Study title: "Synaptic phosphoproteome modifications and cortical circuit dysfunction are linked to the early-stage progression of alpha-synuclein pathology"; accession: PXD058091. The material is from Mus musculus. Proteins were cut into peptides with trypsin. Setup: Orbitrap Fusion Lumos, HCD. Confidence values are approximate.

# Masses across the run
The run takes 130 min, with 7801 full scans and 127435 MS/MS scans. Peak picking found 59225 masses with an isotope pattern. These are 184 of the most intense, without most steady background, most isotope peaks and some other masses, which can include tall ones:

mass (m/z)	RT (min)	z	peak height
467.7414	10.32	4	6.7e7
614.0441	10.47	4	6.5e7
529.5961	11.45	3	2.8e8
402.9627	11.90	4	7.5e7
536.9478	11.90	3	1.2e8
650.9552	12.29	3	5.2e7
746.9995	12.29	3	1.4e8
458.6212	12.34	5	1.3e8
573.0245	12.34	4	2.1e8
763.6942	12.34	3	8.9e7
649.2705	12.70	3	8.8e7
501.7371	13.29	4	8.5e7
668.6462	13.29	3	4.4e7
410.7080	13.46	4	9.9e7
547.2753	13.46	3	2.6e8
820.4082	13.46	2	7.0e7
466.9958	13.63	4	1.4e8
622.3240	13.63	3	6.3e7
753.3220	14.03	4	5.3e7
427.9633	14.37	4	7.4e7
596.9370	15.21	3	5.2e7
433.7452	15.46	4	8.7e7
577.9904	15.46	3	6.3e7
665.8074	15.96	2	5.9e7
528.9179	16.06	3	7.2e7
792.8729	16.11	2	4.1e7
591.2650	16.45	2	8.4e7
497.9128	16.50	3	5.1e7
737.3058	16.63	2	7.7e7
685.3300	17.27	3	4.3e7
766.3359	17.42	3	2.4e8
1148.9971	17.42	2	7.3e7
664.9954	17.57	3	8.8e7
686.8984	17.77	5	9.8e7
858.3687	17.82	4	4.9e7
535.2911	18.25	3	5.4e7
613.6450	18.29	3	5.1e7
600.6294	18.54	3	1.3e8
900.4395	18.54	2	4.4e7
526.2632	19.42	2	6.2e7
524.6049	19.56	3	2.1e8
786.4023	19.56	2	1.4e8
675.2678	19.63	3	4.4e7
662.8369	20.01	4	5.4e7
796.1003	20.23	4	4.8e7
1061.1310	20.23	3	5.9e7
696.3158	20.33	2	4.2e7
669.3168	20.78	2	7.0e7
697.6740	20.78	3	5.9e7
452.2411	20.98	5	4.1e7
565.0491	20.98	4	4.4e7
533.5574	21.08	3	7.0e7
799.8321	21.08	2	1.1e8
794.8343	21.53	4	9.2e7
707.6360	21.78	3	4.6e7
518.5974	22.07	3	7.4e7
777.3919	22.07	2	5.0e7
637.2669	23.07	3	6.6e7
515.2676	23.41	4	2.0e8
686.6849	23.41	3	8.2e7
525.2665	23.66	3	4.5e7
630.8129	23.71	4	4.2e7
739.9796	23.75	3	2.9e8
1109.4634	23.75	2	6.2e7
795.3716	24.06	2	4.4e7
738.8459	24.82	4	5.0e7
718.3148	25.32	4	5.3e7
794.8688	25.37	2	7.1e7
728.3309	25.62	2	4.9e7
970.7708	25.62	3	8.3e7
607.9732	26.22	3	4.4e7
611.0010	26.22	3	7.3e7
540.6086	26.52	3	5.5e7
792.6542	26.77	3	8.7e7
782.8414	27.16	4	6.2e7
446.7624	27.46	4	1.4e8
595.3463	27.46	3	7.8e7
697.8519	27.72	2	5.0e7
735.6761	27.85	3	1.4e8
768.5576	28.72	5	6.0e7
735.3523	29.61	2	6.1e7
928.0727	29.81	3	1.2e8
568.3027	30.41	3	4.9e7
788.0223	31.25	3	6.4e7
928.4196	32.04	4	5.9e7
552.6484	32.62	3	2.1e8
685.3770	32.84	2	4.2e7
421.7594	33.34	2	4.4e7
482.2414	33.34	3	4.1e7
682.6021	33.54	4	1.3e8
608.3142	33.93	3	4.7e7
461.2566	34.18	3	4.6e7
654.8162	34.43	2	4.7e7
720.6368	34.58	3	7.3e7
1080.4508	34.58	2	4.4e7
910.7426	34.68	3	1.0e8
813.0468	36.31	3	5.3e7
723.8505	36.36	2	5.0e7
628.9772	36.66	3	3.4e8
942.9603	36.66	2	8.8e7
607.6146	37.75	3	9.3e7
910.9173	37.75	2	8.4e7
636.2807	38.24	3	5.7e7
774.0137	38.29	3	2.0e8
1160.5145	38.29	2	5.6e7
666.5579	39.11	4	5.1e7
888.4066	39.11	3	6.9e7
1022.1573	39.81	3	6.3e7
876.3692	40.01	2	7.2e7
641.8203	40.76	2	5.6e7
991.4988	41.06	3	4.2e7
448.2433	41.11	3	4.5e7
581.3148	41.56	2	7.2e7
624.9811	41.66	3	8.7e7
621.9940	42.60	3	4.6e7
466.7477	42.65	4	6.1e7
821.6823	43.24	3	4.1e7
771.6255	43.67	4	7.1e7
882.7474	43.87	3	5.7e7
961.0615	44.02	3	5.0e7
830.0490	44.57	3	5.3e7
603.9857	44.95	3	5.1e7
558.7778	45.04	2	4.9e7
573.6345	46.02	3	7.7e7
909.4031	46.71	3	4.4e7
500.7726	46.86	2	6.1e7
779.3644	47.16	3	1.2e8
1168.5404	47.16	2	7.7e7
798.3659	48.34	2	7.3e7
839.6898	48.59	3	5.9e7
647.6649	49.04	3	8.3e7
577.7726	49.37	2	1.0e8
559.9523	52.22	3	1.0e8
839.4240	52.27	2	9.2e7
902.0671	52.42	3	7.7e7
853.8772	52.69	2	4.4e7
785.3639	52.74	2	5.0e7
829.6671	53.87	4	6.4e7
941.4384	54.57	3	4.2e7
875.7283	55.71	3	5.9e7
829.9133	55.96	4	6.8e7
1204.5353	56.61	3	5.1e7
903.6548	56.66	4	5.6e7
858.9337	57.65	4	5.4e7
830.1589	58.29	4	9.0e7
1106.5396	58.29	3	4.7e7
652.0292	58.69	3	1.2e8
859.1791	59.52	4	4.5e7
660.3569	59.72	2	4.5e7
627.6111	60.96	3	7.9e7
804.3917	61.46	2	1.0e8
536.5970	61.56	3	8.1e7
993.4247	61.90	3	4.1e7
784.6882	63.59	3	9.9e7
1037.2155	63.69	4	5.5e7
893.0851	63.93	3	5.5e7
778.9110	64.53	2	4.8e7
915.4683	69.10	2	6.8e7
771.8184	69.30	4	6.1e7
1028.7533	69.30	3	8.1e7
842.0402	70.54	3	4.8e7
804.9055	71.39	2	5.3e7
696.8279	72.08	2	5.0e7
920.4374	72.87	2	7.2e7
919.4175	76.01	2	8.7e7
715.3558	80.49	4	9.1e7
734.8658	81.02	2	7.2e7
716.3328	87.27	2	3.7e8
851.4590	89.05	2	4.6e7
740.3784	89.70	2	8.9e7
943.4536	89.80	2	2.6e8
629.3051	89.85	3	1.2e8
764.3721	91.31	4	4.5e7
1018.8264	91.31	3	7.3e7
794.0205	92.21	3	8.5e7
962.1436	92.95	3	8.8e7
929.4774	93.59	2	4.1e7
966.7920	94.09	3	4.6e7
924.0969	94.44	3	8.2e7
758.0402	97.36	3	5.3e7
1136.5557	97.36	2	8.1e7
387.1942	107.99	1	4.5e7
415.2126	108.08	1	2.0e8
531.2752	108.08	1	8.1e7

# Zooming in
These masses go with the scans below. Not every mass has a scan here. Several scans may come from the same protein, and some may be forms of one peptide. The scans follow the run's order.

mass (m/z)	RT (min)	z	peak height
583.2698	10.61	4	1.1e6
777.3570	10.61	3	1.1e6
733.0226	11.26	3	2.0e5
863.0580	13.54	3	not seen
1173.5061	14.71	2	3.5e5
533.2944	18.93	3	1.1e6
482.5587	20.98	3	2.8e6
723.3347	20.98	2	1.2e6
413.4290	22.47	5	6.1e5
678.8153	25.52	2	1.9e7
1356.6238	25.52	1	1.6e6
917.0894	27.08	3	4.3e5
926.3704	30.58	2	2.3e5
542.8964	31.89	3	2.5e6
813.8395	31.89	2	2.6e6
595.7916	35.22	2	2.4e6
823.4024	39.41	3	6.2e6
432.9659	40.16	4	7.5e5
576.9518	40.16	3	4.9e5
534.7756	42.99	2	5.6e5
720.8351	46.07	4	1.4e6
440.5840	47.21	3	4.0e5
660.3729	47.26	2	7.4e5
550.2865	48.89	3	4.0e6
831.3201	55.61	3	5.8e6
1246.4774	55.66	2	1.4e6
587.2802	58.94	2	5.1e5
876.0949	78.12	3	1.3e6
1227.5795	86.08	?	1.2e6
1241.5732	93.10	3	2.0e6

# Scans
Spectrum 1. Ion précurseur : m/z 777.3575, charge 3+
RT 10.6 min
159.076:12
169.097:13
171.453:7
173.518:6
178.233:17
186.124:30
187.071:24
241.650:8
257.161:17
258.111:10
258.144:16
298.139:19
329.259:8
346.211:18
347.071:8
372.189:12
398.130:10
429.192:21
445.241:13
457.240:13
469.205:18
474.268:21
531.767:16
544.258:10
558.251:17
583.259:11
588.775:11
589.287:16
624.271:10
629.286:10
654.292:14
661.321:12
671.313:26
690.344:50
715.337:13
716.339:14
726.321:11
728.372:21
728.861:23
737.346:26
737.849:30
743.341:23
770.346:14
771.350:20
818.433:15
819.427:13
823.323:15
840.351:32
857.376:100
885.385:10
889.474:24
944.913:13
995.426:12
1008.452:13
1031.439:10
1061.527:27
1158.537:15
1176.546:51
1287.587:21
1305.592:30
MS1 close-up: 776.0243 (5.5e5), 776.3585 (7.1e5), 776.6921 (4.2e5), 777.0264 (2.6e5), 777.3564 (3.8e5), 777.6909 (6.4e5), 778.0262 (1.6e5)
Best candidate: ADAGKDANNPAEN[+0.9840]GDAKTDQAQK (99%)
What each peak is: y3 +AQK 346.211 | y4 +Q 474.268 | y5 +D 589.287 | y6 +T 690.344 | y7 +K 818.433 | y8 +A 889.474 | y8²⁺ 445.241 | y10 +GD 1061.527 | y11 +N[+0.9840] 1176.546 | y11²⁺ 588.775 | y12 +E 1305.592 | y14²⁺ +PA 737.346 | y19²⁺ 1008.452 | b2 +AD 187.071 | b3 +A 258.111 | b6 +GKD 558.251 | b7 +A 629.286 | b8 +N 743.341 | b9 +N 857.376 | b9²⁺ 429.192 | y2-H2O 257.161 | y2-NH3 258.144 | y4-NH3 457.240 | y11-H2O 1158.537 | y12-H2O 1287.587 | b9-NH3 840.351 | b10-NH3²⁺ 469.205 | a2 159.076 | a8 715.337 | prec-H2O³⁺ 771.350 | internal PA 169.097 | internal GK 186.124 | internal PAE 298.139 | internal DAGK 372.189 | y14²⁺ 13C 737.849

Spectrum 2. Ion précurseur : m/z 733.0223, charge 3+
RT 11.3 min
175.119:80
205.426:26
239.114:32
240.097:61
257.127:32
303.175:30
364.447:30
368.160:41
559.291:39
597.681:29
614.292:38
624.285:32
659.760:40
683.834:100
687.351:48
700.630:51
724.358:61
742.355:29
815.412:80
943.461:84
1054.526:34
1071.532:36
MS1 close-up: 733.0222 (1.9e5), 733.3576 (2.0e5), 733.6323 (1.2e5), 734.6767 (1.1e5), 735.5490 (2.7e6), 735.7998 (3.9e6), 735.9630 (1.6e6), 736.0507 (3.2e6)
Best candidate: YPPQQQQQQQQQQQQQR (99%)
What each peak is: y1 +R 175.119 | y2 +Q 303.175 | y4 +QQ 559.291 | y5 +Q 687.351 | y6 +Q 815.412 | y7 +Q 943.461 | y8 +Q 1071.532 | b5 614.292 | b6 +Q 742.355

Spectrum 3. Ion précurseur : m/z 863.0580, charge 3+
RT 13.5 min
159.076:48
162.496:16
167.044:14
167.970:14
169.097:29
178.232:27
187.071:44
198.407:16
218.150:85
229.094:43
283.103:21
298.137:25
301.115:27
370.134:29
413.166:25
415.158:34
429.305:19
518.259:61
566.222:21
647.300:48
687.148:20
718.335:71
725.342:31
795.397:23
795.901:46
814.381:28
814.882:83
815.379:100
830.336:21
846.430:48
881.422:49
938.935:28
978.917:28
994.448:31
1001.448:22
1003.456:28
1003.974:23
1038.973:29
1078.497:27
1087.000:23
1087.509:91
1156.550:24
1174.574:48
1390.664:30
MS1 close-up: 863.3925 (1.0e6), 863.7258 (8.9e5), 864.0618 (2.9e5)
Best candidate: DANNPAENGDAKTDQ[+0.9840]AQKAEGAGDAK (60%) or DANNPAENGDAKTDQAQ[+0.9840]KAEGAGDAK (25%)
Same sequence; the site is what is uncertain.
What each peak is, assuming the first: y2 +AK 218.150 | y6 518.259 | y7 +E 647.300 | y8 +A 718.335 | y9 +K 846.430 | y12 +Q[+0.9840]AQ 1174.574 | y14 +TD 1390.664 | y16²⁺ +AK 795.397 | y18²⁺ +GD 881.422 | y22²⁺ 1087.000 | b2 +DA 187.071 | b3 +N 301.115 | b4 +N 415.158 | y12-H2O 1156.550 | y20-NH3²⁺ 994.448 | y22-NH3²⁺ 1078.497 | b3-H2O 283.103 | b6-NH3 566.222 | a2 159.076 | internal PA 169.097 | internal NN 229.094

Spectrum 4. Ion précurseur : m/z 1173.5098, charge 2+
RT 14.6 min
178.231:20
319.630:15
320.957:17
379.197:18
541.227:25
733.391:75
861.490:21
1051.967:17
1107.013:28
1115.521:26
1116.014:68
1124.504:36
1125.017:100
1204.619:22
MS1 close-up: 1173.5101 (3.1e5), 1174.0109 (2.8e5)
Best candidate: EGKEDEAS[+79.9663]TDVDEKPKETMK (45%) or EGKEDEAST[+79.9663]DVDEKPKETMK (15%)
Same sequence; the site is what is uncertain.
What each peak is, assuming the first: y3 +TMK 379.197 | y6 +PKE 733.391 | y7 +K 861.490 | y10 +VDE 1204.619 | b5-H2O 541.227 | prec-H3PO4²⁺ 1124.504

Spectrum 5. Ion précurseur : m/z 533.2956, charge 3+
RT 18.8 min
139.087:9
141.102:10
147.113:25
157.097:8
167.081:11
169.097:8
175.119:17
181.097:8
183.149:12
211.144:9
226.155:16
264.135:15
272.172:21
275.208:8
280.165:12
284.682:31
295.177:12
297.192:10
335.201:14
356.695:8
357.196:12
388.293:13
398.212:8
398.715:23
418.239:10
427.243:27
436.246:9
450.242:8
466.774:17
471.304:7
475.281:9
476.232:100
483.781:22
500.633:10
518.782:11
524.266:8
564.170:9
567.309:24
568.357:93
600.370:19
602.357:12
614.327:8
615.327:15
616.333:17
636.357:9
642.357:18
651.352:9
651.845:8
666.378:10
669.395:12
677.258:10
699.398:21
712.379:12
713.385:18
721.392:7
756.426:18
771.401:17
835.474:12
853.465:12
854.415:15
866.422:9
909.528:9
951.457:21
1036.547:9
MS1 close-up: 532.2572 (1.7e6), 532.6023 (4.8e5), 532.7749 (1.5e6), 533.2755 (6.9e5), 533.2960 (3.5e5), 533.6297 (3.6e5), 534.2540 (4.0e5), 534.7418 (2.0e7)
Best candidate: PAKPKS[+79.9663]PLMPAKPR (99%)
What each peak is: y1 +R 175.119 | y2 +P 272.172 | y4 +AK 471.304 | y5 +P 568.357 | y5²⁺ 284.682 | y6 +M 699.398 | y8 +PL 909.528 | b2 +PA 169.097 | b3 +K 297.192 | b8²⁺ 450.242 | b13²⁺ 712.379 | y11-H3PO4²⁺ 602.357 | b3-NH3 280.165 | b9-H3PO4²⁺ 466.774 | a2 141.102 | prec-H3PO4³⁺ 500.633

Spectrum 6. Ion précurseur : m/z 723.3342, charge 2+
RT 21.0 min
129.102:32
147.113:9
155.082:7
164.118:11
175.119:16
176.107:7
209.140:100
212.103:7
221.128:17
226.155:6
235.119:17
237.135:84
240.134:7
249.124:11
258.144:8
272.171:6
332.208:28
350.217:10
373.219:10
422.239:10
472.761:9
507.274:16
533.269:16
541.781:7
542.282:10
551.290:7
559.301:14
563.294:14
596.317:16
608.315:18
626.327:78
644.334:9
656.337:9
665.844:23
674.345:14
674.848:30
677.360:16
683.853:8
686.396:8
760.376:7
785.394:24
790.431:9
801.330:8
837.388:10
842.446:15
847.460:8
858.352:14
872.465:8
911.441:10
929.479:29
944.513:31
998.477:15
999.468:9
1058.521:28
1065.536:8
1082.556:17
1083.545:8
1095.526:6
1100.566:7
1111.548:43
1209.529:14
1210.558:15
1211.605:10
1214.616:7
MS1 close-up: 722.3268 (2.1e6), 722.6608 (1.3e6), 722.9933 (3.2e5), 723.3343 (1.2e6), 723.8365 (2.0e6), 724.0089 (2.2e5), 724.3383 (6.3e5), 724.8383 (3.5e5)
Best candidate: HVLSGS[+79.9663]PEHFQK (90%) or HVLS[+79.9663]GSPEHFQK (10%)
Same sequence; the site is what is uncertain.
What each peak is, assuming the first: y1 +K 147.113 | y3 +FQ 422.239 | y4 +H 559.301 | y6 +PE 785.394 | y10 1209.529 | b2 +HV 237.135 | b3 +L 350.217 | y1-H2O 129.102 | y2-NH3 258.144 | y8-H3PO4 911.441 | y9-H3PO4 998.477 | y10-H3PO4 1111.548 | b3-H2O 332.208 | b6-H3PO4 563.294 | a2 209.140 | prec-H3PO4²⁺ 674.345

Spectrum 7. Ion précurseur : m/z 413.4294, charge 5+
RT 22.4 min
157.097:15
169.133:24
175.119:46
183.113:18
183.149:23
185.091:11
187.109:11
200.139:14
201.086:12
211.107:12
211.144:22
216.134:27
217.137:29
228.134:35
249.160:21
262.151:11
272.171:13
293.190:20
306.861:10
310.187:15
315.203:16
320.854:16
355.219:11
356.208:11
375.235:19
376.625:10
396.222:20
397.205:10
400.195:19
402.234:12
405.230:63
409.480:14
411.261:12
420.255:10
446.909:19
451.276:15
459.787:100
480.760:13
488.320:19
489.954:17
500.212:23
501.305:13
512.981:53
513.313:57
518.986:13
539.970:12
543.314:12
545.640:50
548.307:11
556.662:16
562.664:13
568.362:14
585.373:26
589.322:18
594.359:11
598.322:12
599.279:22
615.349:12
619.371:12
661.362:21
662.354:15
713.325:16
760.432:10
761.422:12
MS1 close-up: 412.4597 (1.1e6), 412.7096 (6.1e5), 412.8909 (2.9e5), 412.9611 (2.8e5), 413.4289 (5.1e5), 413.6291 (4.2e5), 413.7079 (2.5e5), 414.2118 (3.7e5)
Best candidate: SPLMPAKPRS[+79.9663]PPRPAKPR (60%) or S[+79.9663]PLMPAKPRSPPRPAKPR (35%)
Same sequence; the site is what is uncertain.
What each peak is, assuming the first: y1 +R 175.119 | y2 +P 272.171 | y5 +PAK 568.362 | y7²⁺ +PR 411.261 | y8²⁺ +P 459.787 | y8³⁺ 306.861 | y11³⁺ +PRS[+79.9663] 446.909 | y14³⁺ +PAK 545.640 | y15³⁺ +M 589.322 | b2 +SP 185.091 | y8-NH3²⁺ 451.276 | y13-H2O²⁺ 760.432 | a2 157.097

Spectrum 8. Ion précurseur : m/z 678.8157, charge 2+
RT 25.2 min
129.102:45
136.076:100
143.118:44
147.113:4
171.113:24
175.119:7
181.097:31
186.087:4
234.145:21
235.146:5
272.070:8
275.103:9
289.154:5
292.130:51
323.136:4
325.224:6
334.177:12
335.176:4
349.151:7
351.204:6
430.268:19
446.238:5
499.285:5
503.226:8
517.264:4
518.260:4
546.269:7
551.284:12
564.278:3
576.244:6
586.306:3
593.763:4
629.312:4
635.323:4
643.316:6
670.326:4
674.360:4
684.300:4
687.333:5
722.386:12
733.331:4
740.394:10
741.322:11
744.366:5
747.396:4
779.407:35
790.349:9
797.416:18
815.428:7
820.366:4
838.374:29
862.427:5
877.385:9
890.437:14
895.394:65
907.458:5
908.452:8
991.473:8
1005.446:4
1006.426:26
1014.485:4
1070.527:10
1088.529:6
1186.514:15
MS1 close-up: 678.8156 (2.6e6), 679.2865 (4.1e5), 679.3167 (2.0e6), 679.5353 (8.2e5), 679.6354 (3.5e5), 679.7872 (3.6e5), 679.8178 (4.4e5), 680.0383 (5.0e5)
Best candidate: AVYQGPGSS[+79.9663]PVKS (95%) or AVYQGPGS[+79.9663]SPVKS (5%)
Same sequence; the site is what is uncertain.
What each peak is, assuming the first: y2 +KS 234.145 | y4 +PV 430.268 | y6 +SS[+79.9663] 684.300 | y7 +G 741.322 | y8 +P 838.374 | y9 +G 895.394 | y11 +YQ 1186.514 | y11²⁺ 593.763 | b2 +AV 171.113 | b3 +Y 334.177 | y5-H3PO4 499.285 | y8-H3PO4 740.394 | y8-H2O 820.366 | y9-H3PO4 797.416 | y9-H2O 877.385 | y10-H2O 1005.446 | y10-NH3 1006.426 | y10-H2O²⁺ 503.226 | y11-H3PO4 1088.529 | a2 143.118 | internal QG 186.087 | internal YQ 292.130 | internal PVK 325.224 | internal YQG 349.151 | imm(Y) 136.076

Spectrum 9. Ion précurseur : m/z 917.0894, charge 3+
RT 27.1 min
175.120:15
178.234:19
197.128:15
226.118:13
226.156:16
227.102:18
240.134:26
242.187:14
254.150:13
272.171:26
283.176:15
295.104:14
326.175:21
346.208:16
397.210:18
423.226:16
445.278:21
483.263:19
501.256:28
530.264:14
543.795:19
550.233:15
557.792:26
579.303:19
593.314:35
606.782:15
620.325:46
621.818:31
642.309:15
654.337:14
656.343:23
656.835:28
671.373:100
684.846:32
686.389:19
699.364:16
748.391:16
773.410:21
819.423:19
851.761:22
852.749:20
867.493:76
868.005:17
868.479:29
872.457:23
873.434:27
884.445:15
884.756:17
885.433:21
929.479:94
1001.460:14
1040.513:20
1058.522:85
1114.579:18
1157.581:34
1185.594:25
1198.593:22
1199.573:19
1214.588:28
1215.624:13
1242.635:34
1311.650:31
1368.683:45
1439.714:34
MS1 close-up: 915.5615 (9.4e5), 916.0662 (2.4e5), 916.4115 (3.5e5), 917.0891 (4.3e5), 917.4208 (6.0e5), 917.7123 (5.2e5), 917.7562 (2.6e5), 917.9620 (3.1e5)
Best candidate: GSLS[+79.9663]RHPS[+79.9663]SQLAGPGVEGGEGTQKPR (40%) or GS[+79.9663]LSRHPS[+79.9663]SQLAGPGVEGGEGTQKPR (25%) or GSLS[+79.9663]RHPSS[+79.9663]QLAGPGVEGGEGTQKPR (20%) or GS[+79.9663]LSRHPSS[+79.9663]QLAGPGVEGGEGTQKPR (10%)
Same sequence; the site is what is uncertain.
What each peak is, assuming the first: y1 +R 175.120 | y2 +P 272.171 | y6 686.389 | y8 +GE 872.457 | y9 +G 929.479 | y10 +E 1058.522 | y11 +V 1157.581 | y11²⁺ 579.303 | y13 +PG 1311.650 | y13²⁺ 656.343 | y14 +G 1368.683 | y14²⁺ 684.846 | y15 +A 1439.714 | y18²⁺ +SQL 884.445 | y10-H2O 1040.513 | b3-H2O 240.134 | b5-H3PO4 483.263 | b6-H3PO4 620.325 | b10-H3PO4²⁺ 550.233 | b11-H3PO4²⁺ 606.782 | b12-H3PO4²⁺ 642.309 | internal AGP 226.118 | internal PGV 254.150

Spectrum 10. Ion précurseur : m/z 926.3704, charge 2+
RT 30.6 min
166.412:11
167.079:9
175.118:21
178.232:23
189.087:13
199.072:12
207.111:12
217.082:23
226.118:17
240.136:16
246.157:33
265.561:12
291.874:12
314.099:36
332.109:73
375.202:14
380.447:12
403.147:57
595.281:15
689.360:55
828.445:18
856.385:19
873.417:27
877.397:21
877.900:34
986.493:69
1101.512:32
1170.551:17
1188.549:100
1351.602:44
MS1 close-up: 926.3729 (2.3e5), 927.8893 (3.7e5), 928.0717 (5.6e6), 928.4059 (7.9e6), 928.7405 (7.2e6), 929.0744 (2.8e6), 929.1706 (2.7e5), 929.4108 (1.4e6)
Best candidate: DTDAYSDLS[+79.9663]DGEKEAR (99%)
What each peak is: y1 +R 175.118 | y2 +A 246.157 | y3 +E 375.202 | y6 +GEK 689.360 | b2 +DT 217.082 | b3 +D 332.109 | b4 +A 403.147 | y8-H3PO4 873.417 | y9-H3PO4 986.493 | y10-H3PO4 1101.512 | y11-H3PO4 1188.549 | y12-H3PO4 1351.602 | b2-H2O 199.072 | b3-H2O 314.099 | a2 189.087

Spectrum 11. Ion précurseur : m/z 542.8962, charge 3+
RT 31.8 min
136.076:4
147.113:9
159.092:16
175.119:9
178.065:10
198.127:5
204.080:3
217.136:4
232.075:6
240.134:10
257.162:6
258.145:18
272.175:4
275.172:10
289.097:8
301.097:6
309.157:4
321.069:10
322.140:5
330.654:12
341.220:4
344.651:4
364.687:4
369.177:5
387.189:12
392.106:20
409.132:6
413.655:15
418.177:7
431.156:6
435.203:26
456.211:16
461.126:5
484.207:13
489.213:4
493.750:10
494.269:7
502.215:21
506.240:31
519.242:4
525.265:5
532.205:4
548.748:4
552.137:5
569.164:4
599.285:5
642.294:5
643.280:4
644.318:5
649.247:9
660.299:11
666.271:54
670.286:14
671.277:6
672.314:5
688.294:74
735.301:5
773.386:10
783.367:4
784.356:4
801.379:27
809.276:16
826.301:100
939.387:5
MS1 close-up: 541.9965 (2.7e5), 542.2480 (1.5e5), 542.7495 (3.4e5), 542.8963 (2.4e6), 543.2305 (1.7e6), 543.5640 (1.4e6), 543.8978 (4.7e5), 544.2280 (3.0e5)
Best candidate: KEEDWIC[+57.0215]C[+57.0215]AC[+57.0215]QK (99%)
What each peak is: y1 +K 147.113 | y2 +Q 275.172 | y3 +C[+57.0215] 435.203 | y4 +A 506.240 | y5 +C[+57.0215] 666.271 | y6 +C[+57.0215] 826.301 | y6²⁺ 413.655 | y7 +I 939.387 | b2 +KE 258.145 | b3 +E 387.189 | b4 +D 502.215 | b5 +W 688.294 | b5²⁺ 344.651 | b6 +I 801.379 | y2-H2O 257.162 | y3-NH3 418.177 | y4-NH3 489.213 | y5-NH3 649.247 | y6-NH3 809.276 | b2-H2O 240.134 | b3-H2O 369.177 | b4-H2O 484.207 | b5-H2O 670.286 | b6-H2O 783.367 | b6-NH3 784.356 | a5 660.299 | a6 773.386 | internal C[+57.0215]A-CO 204.080 | internal C[+57.0215]A 232.075 | internal C[+57.0215]Q 289.097 | internal C[+57.0215]C[+57.0215] 321.069 | internal C[+57.0215]C[+57.0215]A 392.106 | internal EDW 431.156 | internal C[+57.0215]C[+57.0215]AC[+57.0215] 552.137 | imm(W) 159.092

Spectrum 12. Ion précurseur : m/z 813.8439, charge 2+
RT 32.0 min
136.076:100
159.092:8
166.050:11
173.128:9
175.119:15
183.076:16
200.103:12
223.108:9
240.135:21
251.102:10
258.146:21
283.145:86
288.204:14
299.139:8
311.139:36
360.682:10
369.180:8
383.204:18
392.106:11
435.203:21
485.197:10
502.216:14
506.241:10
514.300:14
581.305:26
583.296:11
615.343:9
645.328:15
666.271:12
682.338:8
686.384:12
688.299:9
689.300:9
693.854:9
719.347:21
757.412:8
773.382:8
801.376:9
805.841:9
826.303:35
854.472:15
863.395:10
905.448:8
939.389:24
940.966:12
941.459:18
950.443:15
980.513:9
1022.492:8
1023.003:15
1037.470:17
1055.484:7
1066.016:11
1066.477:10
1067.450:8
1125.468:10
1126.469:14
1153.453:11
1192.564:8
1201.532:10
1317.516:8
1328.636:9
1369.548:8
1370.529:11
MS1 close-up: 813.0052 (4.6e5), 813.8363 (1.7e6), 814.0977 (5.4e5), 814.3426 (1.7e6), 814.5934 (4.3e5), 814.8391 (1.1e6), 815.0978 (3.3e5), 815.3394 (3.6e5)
The same neutral mass as scan 11, in a different charge state and at about the same time. Recurring here: that scan's b4, b5, b6, y3, y4, y5, y6 and y7.
Best candidate: KEEDWIC[+57.0215]C[+57.0215]AC[+57.0215]QK (99%)
What each peak is: y3 +C[+57.0215]QK 435.203 | y4 +A 506.241 | y5 +C[+57.0215] 666.271 | y6 +C[+57.0215] 826.303 | y7 +I 939.389 | y8 +W 1125.468 | y10 +ED 1369.548 | b2 +KE 258.146 | b4 +ED 502.216 | b5 +W 688.299 | b6 +I 801.376 | b2-H2O 240.135 | b3-H2O 369.180 | a6 773.382 | internal C[+57.0215]C[+57.0215]A 392.106 | imm(W) 159.092 | y8 13C 1126.469

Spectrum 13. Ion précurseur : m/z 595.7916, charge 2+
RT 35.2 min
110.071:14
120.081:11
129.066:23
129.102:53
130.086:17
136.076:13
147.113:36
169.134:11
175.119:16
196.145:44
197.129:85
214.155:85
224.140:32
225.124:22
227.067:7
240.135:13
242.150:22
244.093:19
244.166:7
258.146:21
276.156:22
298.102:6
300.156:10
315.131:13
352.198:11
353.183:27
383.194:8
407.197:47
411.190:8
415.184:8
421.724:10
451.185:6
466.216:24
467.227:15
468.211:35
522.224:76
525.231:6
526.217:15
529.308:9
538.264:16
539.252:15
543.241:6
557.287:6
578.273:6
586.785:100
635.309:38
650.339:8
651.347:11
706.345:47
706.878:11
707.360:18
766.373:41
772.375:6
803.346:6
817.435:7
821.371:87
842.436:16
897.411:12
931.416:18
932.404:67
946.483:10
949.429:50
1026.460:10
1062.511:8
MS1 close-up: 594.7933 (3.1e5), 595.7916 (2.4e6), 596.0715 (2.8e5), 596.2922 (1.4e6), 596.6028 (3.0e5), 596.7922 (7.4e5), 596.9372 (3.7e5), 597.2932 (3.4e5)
Best candidate: QIQDAIDMEK (99%)
What each peak is: y1 +K 147.113 | y2 +E 276.156 | y3 +M 407.197 | y4 +D 522.224 | y5 +I 635.309 | y6 +A 706.345 | y7 +D 821.371 | y7²⁺ 411.190 | y8 +Q 949.429 | y9 +I 1062.511 | b2 +QI 242.150 | y1-H2O 129.102 | y1-NH3 130.086 | y2-H2O 258.146 | y8-H2O 931.416 | y8-NH3 932.404 | y8-H2O²⁺ 466.216 | b2-H2O 224.140 | b2-NH3 225.124 | b3-H2O 352.198 | b3-NH3 353.183 | b4-H2O 467.227 | b4-NH3 468.211 | b5-H2O 538.264 | b5-NH3 539.252 | b6-H2O 651.347 | b7-H2O 766.373 | b8-H2O 897.411 | b9-H2O 1026.460 | a2 214.155 | prec-H2O²⁺ 586.785 | internal QD 244.093 | internal DAI 300.156 | internal QDA 315.131 | internal DAID 415.184

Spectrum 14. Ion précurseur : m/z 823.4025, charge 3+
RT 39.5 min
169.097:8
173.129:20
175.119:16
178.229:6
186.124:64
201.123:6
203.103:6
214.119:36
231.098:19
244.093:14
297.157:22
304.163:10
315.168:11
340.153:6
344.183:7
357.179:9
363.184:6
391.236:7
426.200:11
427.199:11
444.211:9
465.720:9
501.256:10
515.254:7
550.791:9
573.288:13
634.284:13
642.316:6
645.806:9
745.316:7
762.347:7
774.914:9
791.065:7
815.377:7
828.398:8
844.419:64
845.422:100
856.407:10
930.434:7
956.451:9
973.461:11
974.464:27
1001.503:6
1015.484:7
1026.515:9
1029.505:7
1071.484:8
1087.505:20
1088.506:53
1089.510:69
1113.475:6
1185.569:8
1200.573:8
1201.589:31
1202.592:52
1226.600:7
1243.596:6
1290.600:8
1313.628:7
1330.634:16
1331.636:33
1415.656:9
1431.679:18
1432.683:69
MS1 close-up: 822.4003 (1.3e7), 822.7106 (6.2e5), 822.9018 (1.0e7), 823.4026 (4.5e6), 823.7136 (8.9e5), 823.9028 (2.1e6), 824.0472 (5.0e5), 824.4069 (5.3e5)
Best candidate: no reliable match

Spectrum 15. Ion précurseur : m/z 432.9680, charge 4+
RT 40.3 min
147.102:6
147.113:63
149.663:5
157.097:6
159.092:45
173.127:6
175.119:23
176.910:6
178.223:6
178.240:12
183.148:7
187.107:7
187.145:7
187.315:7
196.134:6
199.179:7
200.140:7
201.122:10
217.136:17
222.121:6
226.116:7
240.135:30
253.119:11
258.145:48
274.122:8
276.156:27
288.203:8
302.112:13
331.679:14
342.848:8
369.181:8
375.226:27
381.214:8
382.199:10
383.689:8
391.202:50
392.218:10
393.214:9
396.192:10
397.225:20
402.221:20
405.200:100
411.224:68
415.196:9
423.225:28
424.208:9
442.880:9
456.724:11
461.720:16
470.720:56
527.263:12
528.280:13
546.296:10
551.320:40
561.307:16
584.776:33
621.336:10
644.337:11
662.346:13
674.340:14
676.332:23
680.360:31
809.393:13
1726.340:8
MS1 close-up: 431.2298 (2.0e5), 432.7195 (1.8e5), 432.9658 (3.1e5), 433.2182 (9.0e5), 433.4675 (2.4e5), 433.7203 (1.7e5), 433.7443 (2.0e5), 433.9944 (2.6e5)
Best candidate: RKEEEHMIDWVEK (99%)
What each peak is: y1 +K 147.113 | y2 +E 276.156 | y3 +V 375.226 | y4 +W 561.307 | y5 +D 676.332 | y9³⁺ 396.192 | b6 809.393 | b6²⁺ 405.200 | b7²⁺ +M 470.720 | b8²⁺ +I 527.263 | b9²⁺ +D 584.776 | y2-H2O 258.145 | b3-NH3 397.225 | b7-H2O²⁺ 461.720 | internal DW-CO 274.122 | internal DW 302.112 | imm(W) 159.092

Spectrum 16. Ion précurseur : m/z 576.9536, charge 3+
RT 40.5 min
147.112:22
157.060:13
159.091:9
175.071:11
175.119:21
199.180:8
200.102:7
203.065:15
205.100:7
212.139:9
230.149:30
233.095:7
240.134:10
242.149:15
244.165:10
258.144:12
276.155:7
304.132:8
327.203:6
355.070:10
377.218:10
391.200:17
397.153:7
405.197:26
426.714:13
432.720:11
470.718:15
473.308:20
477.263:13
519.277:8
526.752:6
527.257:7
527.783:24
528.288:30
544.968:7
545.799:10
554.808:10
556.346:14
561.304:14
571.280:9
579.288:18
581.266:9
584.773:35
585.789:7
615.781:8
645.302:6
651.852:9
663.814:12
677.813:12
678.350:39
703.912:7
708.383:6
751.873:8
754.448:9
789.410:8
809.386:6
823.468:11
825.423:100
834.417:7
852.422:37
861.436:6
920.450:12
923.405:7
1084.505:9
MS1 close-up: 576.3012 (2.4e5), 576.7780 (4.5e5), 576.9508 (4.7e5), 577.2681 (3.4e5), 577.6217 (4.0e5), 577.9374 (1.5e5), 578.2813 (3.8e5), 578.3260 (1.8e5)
The same neutral mass as scan 15, in a different charge state and at about the same time. Recurring here: that scan's b6, b6²⁺, b7²⁺, b8²⁺, b9²⁺, y1, y2 and y4.
Best candidate: RKEEEHMIDWVEK (99%)
What each peak is: y1 +K 147.112 | y2 +E 276.155 | y4 +WV 561.304 | y6 +ID 789.410 | y7 +M 920.450 | b6 809.386 | b6²⁺ 405.197 | b7²⁺ +M 470.718 | b8²⁺ +I 527.257 | b9²⁺ +D 584.773 | b10²⁺ +W 677.813 | y2-H2O 258.144 | b7-NH3 923.405 | prec-NH3³⁺ 571.280 | imm(W) 159.091

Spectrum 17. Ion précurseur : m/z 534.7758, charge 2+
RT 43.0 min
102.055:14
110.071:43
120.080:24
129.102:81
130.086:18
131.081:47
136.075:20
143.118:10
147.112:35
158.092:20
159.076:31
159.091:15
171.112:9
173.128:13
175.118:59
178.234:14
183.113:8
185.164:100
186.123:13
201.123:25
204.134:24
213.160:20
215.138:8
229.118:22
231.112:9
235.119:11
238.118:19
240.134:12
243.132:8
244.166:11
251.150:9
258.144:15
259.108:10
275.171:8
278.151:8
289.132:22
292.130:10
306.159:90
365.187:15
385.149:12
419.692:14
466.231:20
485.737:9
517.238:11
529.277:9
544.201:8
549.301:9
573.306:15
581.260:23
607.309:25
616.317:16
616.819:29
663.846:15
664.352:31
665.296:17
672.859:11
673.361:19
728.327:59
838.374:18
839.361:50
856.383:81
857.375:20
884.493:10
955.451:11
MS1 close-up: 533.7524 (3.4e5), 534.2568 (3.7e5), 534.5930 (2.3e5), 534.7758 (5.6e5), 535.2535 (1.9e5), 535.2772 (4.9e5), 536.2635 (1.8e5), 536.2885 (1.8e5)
Best candidate: LVQFDTSMK (99%)
What each peak is: y1 +K 147.112 | y2 +M 278.151 | y3 +S 365.187 | y4 +T 466.231 | y5 +D 581.260 | y6 +F 728.327 | y7 +Q 856.383 | y8 +V 955.451 | b2 +LV 213.160 | y1-H2O 129.102 | y1-NH3 130.086 | y7-H2O 838.374 | y7-NH3 839.361 | y7-H2O²⁺ 419.692 | a2 185.164 | imm(F) 120.080

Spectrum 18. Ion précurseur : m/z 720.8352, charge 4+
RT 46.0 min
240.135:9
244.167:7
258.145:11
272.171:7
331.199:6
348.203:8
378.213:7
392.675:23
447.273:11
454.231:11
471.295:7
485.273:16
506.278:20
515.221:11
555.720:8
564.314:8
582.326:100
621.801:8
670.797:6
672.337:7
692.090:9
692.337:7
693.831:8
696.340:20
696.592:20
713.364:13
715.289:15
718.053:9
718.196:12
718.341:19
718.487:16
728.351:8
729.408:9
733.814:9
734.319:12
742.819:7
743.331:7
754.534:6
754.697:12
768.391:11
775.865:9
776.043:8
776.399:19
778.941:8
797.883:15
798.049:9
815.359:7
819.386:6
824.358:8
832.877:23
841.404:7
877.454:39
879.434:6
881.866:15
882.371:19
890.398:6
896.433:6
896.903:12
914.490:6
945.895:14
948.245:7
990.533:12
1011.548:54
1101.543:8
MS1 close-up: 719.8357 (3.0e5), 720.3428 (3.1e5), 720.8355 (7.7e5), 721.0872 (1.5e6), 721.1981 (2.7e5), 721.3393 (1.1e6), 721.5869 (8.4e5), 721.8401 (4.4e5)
Best candidate: KES[+79.9663]LSESRDLDGSYDQLTGHPPGPSK (35%) or KESLS[+79.9663]ESRDLDGSYDQLTGHPPGPSK (30%) or KESLSES[+79.9663]RDLDGSYDQLTGHPPGPSK (20%)
Same sequence; the site is what is uncertain.
What each peak is, assuming the first: y3 +PSK 331.199 | y5 +PG 485.273 | y6 +P 582.326 | y8 +GH 776.399 | y9 +T 877.454 | y10 +L 990.533 | y23³⁺ 819.386 | b2 +KE 258.145 | b11²⁺ 670.797 | b13²⁺ +GS 742.819 | b14²⁺ +Y 824.358 | b15²⁺ +D 881.866 | b16²⁺ +Q 945.895 | y6-H2O 564.314 | b2-H2O 240.135 | b11-H3PO4²⁺ 621.801 | b13-H3PO4²⁺ 693.831 | b13-H2O²⁺ 733.814 | b15-H3PO4²⁺ 832.877 | b16-H3PO4²⁺ 896.903 | prec-H3PO4⁴⁺ 696.340 | prec-H3PO4⁴⁺ 13C 696.592 | b13-H2O²⁺ 13C 734.319 | b15²⁺ 13C 882.371

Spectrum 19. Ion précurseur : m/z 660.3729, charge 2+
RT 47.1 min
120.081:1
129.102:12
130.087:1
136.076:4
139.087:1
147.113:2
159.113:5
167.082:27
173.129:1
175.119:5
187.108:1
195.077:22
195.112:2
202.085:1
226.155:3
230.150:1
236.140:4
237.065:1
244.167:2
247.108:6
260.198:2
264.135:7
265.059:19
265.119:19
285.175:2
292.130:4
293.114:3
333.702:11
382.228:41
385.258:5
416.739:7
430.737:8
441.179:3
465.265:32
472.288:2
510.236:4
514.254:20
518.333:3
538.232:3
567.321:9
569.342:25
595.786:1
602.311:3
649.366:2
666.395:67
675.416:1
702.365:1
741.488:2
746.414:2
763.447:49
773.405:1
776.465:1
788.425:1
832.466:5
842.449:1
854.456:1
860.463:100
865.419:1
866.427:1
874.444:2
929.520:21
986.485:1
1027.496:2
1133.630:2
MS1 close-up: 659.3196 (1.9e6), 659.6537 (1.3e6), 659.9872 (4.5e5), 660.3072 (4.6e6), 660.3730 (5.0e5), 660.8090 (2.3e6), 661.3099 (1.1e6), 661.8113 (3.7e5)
Best candidate: SVPKS[+79.9663]PVLATKL (90%)
What each peak is: y2 +KL 260.198 | y7 741.488 | y10 +PKS[+79.9663] 1133.630 | y10²⁺ 567.321 | b2 +SV 187.108 | y10-H3PO4²⁺ 518.333 | a2 159.113

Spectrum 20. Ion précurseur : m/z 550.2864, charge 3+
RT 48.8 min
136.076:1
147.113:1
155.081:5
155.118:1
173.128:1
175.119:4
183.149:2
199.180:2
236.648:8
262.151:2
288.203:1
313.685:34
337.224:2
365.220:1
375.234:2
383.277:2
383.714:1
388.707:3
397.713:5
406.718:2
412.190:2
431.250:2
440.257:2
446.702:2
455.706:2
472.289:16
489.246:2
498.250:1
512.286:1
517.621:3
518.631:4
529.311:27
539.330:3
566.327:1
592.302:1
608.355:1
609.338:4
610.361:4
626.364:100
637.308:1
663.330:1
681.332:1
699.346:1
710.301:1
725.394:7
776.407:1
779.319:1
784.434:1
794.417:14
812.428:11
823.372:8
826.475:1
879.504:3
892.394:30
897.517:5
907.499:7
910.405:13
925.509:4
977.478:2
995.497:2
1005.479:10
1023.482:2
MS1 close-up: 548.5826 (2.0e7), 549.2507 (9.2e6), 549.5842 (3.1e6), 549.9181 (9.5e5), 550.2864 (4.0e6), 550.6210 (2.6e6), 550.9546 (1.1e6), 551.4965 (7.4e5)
Best candidate: LLRSS[+79.9663]ADSLPGPISR (50%) or LLRS[+79.9663]SADSLPGPISR (50%)
Same sequence; the site is what is uncertain.
What each peak is, assuming the first: y1 +R 175.119 | y2 +S 262.151 | y3 +I 375.234 | y4 +P 472.289 | y4²⁺ 236.648 | y5 +G 529.311 | y6 +P 626.364 | y6²⁺ 313.685 | y8 +SL 826.475 | b3 +LLR 383.277 | b5 +SS[+79.9663] 637.308 | b7 +AD 823.372 | b7²⁺ 412.190 | b8 +S 910.405 | b8²⁺ 455.706 | b9 +L 1023.482 | y5-NH3 512.286 | y6-H2O 608.355 | y6-NH3 609.338 | b5-H3PO4 539.330 | b7-H3PO4 725.394 | b8-H3PO4 812.428 | b8-H2O 892.394 | b8-H3PO4²⁺ 406.718 | b8-H2O²⁺ 446.702 | b9-H3PO4 925.509 | b9-H2O 1005.479 | a2 199.180 | a9 995.497 | internal PG 155.081 | internal LPGP 365.220

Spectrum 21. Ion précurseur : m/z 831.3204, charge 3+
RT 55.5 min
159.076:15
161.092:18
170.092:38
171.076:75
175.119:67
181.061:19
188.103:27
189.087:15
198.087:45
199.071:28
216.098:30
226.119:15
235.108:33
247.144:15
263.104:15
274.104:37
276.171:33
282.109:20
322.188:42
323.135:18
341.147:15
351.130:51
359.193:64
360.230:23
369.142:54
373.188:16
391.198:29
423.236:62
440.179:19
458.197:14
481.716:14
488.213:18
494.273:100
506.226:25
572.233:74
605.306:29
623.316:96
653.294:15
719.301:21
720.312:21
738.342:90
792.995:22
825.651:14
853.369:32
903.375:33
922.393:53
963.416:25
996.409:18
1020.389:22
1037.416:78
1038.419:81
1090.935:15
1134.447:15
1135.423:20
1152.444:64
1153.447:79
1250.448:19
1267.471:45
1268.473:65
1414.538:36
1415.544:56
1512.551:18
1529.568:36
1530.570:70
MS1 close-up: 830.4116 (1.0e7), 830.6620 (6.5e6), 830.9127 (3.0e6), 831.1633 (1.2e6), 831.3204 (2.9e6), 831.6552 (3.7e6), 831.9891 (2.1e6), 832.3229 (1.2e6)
Best candidate: QSTSADFKDFDDDS[+79.9663]DDEATFR (99%)
What each peak is: y1 +R 175.119 | y2 +F 322.188 | y3 +T 423.236 | y4 +A 494.273 | y5 +E 623.316 | y6 +D 738.342 | y7 +D 853.369 | b2 +QS 216.098 | y5-H2O 605.306 | y8-H3PO4 922.393 | y9-H3PO4 1037.416 | y10-H3PO4 1152.444 | y11-H3PO4 1267.471 | y12-H3PO4 1414.538 | y13-H3PO4 1529.568 | b2-H2O 198.087 | b2-NH3 199.071 | b6-H2O 572.233 | b7-H2O 719.301 | b9-H2O²⁺ 481.716 | a2 188.103 | prec-NH3³⁺ 825.651 | internal SA 159.076 | internal ST-CO 161.092 | internal ST-H2O 171.076 | internal ST 189.087 | internal DF-CO 235.108 | internal DF 263.104 | internal SAD 274.104 | internal FK 276.171 | internal DFK 391.198 | internal DFKD 506.226 | y9-H3PO4 13C 1038.419 | y10-H3PO4 13C 1153.447 | y11-H3PO4 13C 1268.473 | y12-H3PO4 13C 1415.544

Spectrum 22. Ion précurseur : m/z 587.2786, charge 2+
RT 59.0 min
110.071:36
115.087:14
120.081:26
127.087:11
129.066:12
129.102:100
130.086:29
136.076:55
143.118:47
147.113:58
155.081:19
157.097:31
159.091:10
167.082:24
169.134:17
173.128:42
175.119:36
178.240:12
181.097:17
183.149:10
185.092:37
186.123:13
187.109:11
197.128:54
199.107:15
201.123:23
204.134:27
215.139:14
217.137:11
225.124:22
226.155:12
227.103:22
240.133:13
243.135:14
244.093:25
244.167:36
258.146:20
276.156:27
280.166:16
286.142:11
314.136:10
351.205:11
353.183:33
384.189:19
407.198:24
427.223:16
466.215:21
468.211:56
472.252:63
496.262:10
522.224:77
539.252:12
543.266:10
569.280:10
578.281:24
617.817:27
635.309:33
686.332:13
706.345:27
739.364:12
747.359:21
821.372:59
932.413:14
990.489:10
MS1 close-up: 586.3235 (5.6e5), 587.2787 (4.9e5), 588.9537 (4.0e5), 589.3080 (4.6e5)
Compared with scan 13, this peptide measures about 17.03 Da lighter. Shared peaks include scan 13's y1, y2, y3, y4, y5, y6 and y7. Moved by the same mass: that scan's b2 to 225.124.
Best candidate: [-17.0265]-QIQDAIDMEK (99%)
What each peak is: y1 +K 147.113 | y2 +E 276.156 | y3 +M 407.198 | y4 +D 522.224 | y5 +I 635.309 | y6 +A 706.345 | y7 +D 821.372 | b2 +[-17.0265]-QI 225.124 | b3 +Q 353.183 | b4 +D 468.211 | b5 +A 539.252 | y1-H2O 129.102 | y1-NH3 130.086 | y2-H2O 258.146 | y8-NH3 932.413 | y8-H2O²⁺ 466.215 | a2 197.128

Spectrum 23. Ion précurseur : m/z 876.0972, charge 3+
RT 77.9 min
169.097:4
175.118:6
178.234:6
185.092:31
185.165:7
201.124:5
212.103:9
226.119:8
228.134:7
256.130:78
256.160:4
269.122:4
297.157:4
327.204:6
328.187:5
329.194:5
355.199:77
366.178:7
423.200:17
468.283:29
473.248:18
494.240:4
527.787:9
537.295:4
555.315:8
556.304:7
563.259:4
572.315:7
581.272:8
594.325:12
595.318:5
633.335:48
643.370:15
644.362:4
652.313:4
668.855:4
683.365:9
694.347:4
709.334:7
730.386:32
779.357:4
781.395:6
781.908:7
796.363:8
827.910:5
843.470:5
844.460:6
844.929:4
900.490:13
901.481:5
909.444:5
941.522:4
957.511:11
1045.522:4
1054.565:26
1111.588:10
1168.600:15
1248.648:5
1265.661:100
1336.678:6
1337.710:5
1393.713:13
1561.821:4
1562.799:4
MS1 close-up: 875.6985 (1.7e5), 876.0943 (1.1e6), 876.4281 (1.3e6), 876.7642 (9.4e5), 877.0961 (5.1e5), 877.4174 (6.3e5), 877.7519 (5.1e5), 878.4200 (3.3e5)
Best candidate: [+42.0106]-AAAVLSGASAGS[+79.9663]PAGAPGGPGGLSAVGSGPR (85%) or [+42.0106]-AAAVLSGAS[+79.9663]AGSPAGAPGGPGGLSAVGSGPR (15%)
Same sequence; the site is what is uncertain.
What each peak is, assuming the first: y1 +R 175.118 | y3 +GP 329.194 | y5 +GS 473.248 | y6 +V 572.315 | y8 +SA 730.386 | y9 +L 843.470 | y10 +G 900.490 | y11 +G 957.511 | y12 +P 1054.565 | y12²⁺ 527.787 | y13 +G 1111.588 | y14 +G 1168.600 | y15 +P 1265.661 | y15²⁺ 633.335 | y16²⁺ +A 668.855 | y17 +G 1393.713 | y19 +PA 1561.821 | b2 +[+42.0106]-AA 185.092 | b3 +A 256.130 | b4 +V 355.199 | b5 +L 468.283 | b6 +S 555.315 | y15-NH3 1248.648 | b7-H2O 594.325 | a3 228.134 | a4 327.204 | internal PA 169.097 | internal LS 201.124 | internal PGG 212.103 | internal PAG 226.119 | internal GGPG 269.122 | internal PAGA 297.157 | internal PGGPG 366.178 | internal PGGPGG 423.200

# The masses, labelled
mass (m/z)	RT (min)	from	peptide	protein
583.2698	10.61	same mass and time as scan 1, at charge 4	ADAGKDANNPAEN[+0.9840]GDAKTDQAQK	Hmgn2
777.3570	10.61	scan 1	ADAGKDANNPAEN[+0.9840]GDAKTDQAQK	Hmgn2
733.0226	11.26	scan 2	YPPQQQQQQQQQQQQQR	a variant or close relative of Arid1a
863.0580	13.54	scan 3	DANNPAENGDAKTDQ[+0.9840]AQKAEGAGDAK (site uncertain)	Hmgn2
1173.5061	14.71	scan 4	EGKEDEAS[+79.9663]TDVDEKPKETMK (only a guess)	Slc16a1, if the peptide is right
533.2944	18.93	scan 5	PAKPKS[+79.9663]PLMPAKPR	Mobp
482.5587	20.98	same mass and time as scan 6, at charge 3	HVLSGS[+79.9663]PEHFQK (site uncertain)	Ccdc85a
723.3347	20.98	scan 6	HVLSGS[+79.9663]PEHFQK (site uncertain)	Ccdc85a
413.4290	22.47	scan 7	SPLMPAKPRS[+79.9663]PPRPAKPR (site uncertain)	Mobp
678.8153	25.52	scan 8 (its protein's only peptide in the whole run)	AVYQGPGSS[+79.9663]PVKS (site uncertain)	Comt (rests on one peptide)
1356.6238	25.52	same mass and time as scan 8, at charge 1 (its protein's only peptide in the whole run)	AVYQGPGSS[+79.9663]PVKS (site uncertain)	Comt (rests on one peptide)
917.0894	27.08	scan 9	GSLS[+79.9663]RHPS[+79.9663]SQLAGPGVEGGEGTQKPR (site uncertain)	Prrt2
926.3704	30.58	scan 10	DTDAYSDLS[+79.9663]DGEKEAR	Fam131b
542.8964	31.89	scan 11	KEEDWIC[+57.0215]C[+57.0215]AC[+57.0215]QK	Mobp
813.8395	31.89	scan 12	KEEDWIC[+57.0215]C[+57.0215]AC[+57.0215]QK	Mobp
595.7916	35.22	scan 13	QIQDAIDMEK	Atp5pb
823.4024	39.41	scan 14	no label	-
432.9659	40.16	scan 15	RKEEEHMIDWVEK	Atp5pb
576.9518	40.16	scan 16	RKEEEHMIDWVEK	Atp5pb
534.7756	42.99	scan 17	LVQFDTSMK	Mtarc2
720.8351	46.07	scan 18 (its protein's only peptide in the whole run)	KES[+79.9663]LSESRDLDGSYDQLTGHPPGPSK (site uncertain)	Kcnip2 (rests on one peptide)
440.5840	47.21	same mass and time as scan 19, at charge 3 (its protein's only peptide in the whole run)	SVPKS[+79.9663]PVLATKL	Slc26a6 (rests on one peptide)
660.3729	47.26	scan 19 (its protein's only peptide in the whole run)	SVPKS[+79.9663]PVLATKL	Slc26a6 (rests on one peptide)
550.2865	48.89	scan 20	LLRSS[+79.9663]ADSLPGPISR (site uncertain)	Ncoa5
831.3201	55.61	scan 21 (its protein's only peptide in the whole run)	QSTSADFKDFDDDS[+79.9663]DDEATFR	Pabpc1l2a (rests on one peptide)
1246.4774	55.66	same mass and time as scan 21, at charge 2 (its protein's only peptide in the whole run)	QSTSADFKDFDDDS[+79.9663]DDEATFR	Pabpc1l2a (rests on one peptide)
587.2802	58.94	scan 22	[-17.0265]-QIQDAIDMEK	Atp5pb
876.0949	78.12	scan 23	[+42.0106]-AAAVLSGASAGS[+79.9663]PAGAPGGPGGLSAVGSGPR (site uncertain)	Pelp1
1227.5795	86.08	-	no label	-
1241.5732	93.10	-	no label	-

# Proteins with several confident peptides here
- Scans 1 and 3: 2 peptides of Non-histone chromosomal protein HMG-17 (Hmgn2, P09602). These scans cover residues 60-90 of its 90 residues.
- Scans 5, 7, 11 and 12: 3 peptides of Myelin-associated oligodendrocyte basic protein (Mobp, Q9D2P8). These scans cover residues 56-67 and 93-115 of its 170 residues.
- Scans 13, 15, 16 and 22: 2 peptides of ATP synthase peripheral stalk subunit b, mitochondrial (Atp5pb, Q9CQQ7). These scans cover residues 145-154 and 209-221 of its 256 residues.